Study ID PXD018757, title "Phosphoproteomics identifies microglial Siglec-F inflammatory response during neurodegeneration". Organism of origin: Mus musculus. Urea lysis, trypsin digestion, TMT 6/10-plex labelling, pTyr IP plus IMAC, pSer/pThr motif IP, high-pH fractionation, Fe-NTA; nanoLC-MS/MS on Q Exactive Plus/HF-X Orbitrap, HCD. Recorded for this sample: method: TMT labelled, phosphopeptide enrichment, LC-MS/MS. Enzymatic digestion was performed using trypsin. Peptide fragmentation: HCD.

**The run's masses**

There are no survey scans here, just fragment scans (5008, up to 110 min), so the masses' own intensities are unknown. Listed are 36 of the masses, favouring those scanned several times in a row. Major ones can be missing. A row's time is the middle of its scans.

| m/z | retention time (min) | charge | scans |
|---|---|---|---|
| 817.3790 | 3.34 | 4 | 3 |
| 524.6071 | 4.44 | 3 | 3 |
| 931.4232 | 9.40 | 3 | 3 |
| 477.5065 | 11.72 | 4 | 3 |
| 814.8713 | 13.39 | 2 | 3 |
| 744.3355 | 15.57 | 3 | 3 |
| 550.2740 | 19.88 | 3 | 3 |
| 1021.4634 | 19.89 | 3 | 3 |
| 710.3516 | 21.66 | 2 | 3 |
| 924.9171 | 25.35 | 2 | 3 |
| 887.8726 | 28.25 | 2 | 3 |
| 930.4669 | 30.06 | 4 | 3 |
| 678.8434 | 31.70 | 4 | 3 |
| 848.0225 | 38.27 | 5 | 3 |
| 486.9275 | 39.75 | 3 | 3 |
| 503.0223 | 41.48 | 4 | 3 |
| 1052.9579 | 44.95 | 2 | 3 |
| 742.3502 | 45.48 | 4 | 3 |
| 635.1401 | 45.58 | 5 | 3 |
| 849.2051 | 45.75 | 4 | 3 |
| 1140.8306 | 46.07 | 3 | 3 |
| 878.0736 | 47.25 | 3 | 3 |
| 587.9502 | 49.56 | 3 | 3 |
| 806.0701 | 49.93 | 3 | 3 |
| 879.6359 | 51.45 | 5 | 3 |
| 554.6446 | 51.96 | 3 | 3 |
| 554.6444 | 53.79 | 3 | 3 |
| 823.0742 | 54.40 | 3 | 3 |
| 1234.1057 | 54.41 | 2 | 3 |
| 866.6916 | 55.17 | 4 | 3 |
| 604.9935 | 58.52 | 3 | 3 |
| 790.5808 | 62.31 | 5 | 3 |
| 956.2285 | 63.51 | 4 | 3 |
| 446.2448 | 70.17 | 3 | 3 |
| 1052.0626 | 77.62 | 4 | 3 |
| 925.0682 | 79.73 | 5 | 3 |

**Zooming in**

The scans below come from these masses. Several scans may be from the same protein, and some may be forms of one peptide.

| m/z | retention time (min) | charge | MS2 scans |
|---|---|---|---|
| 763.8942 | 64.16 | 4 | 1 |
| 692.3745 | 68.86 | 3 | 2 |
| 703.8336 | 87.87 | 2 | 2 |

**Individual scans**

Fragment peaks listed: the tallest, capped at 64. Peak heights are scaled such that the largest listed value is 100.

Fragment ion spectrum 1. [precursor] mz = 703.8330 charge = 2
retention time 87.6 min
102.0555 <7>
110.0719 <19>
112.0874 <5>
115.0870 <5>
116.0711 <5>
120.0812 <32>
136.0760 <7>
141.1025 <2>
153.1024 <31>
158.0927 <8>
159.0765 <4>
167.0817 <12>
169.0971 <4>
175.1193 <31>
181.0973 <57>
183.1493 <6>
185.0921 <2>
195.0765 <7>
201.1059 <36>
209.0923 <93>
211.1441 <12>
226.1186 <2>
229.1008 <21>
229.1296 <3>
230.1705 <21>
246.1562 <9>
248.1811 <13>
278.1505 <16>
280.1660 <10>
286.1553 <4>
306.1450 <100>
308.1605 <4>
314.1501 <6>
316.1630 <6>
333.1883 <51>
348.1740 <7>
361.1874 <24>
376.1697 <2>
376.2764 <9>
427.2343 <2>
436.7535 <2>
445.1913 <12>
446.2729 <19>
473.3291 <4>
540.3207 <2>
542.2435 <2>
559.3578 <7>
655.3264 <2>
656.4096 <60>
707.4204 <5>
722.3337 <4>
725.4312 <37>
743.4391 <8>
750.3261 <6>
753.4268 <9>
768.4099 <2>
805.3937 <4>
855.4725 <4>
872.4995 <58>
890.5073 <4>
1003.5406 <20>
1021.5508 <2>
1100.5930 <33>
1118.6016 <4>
Top candidate: (tmt)-AEILS(ph)LES(ph)R [0.90]
Source protein: RING finger protein 214 (Rnf214, Q8BFU3)
Marked peaks: 102.0555 is imm. E; 112.0874 is imm. R-NH3; 158.0927 is y1-NH3; 175.1193 is y1; 230.1705 is cleaved tag; 656.4096 is b4; 725.4312 is b5-H3PO4; 805.3937 is b5-H2O

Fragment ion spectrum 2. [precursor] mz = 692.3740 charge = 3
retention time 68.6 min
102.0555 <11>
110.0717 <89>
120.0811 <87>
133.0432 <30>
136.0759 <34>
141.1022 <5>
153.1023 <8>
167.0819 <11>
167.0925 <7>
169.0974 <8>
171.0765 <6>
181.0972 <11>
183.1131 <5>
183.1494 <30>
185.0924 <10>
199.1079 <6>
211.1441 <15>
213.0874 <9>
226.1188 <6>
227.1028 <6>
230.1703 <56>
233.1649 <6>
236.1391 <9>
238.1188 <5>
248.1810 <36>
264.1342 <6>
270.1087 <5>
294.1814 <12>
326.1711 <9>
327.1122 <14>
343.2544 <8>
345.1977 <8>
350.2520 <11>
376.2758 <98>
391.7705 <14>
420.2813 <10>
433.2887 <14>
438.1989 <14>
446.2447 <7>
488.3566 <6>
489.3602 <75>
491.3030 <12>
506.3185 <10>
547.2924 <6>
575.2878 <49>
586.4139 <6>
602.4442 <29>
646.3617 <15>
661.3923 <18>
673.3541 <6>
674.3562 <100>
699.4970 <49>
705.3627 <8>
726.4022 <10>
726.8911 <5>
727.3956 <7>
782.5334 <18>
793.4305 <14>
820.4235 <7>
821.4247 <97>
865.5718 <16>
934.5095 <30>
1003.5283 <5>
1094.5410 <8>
Top candidate: (tmt)-DTEVFIC(cam)TT(ph)PLLK(tmt) [0.98]
Source protein: 5'(3')-deoxyribonucleotidase, cytosolic type (Nt5c, Q9JM14)
Marked peaks: 102.0555 is imm. E; 120.0811 is imm. F; 133.0432 is imm. C(cam); 183.1494 is int PL-CO; 211.1441 is int PL; 230.1703 is cleaved tag; 345.1977 is b1; 350.2520 is y4++; 376.2758 is y1; 391.7705 is y5-H3PO4++; 446.2447 is b2; 489.3602 is y2; 547.2924 is a3; 575.2878 is b3; 602.4442 is y3; 646.3617 is a4; 674.3562 is b4; 699.4970 is y4; 782.5334 is y5-H3PO4; 793.4305 is a5; 821.4247 is b5; 934.5095 is b6; 1094.5410 is b7

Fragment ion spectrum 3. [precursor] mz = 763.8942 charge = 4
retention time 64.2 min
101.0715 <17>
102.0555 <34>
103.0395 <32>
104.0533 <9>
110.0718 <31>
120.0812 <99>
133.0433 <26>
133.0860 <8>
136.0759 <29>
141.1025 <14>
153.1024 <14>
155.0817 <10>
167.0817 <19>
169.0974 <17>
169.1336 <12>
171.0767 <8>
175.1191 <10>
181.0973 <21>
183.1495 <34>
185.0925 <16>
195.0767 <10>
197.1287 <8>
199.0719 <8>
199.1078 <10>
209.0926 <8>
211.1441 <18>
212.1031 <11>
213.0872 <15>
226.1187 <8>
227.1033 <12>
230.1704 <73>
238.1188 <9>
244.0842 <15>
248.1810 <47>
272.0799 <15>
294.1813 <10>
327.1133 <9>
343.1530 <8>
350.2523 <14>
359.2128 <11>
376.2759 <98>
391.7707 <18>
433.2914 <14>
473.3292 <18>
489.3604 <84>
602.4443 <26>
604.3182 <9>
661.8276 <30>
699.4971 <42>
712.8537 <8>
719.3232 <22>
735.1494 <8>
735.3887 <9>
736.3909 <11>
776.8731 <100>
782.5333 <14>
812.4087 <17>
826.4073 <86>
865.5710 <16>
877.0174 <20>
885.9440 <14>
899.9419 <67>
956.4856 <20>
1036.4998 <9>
Relative to scan 2, the neutral mass is about 977.45 Da heavier. Shared peaks include scan 2's y1, y2, y3, y4 and y4++.
Top candidate: (tmt)-EMNDMK(tmt)DTEVFIC(cam)TT(ph)PLLK(tmt) [0.98]
Source protein: 5'(3')-deoxyribonucleotidase, cytosolic type (Nt5c, Q9JM14)
Marked peaks: 102.0555 is imm. E; 104.0533 is imm. M; 120.0812 is imm. F; 133.0433 is imm. C(cam); 183.1495 is int PL-CO; 211.1441 is int PL; 230.1704 is cleaved tag; 350.2523 is y4++; 359.2128 is b1; 376.2759 is y1; 391.7707 is y5-H3PO4++; 489.3604 is y2; 602.4443 is y3; 604.3182 is b6++; 661.8276 is b7++; 699.4971 is y4; 719.3232 is b4; 776.8731 is b9++; 782.5333 is y5-H3PO4; 826.4073 is b10++; 899.9419 is b11++; 956.4856 is b12++; 1036.4998 is b13++

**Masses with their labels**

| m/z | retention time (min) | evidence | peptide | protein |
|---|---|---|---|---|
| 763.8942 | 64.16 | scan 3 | (tmt)-EMNDMK(tmt)DTEVFIC(cam)TT(ph)PLLK(tmt) | Nt5c |
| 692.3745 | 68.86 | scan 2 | (tmt)-DTEVFIC(cam)TT(ph)PLLK(tmt) | Nt5c |
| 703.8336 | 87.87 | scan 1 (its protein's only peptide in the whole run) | (tmt)-AEILS(ph)LES(ph)R | Rnf214 (rests on one peptide) |

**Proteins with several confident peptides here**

- Scans 2 and 3: 2 peptides of 5'(3')-deoxyribonucleotidase, cytosolic type (Nt5c, Q9JM14). These scans cover residues 88-106 of its 200 residues.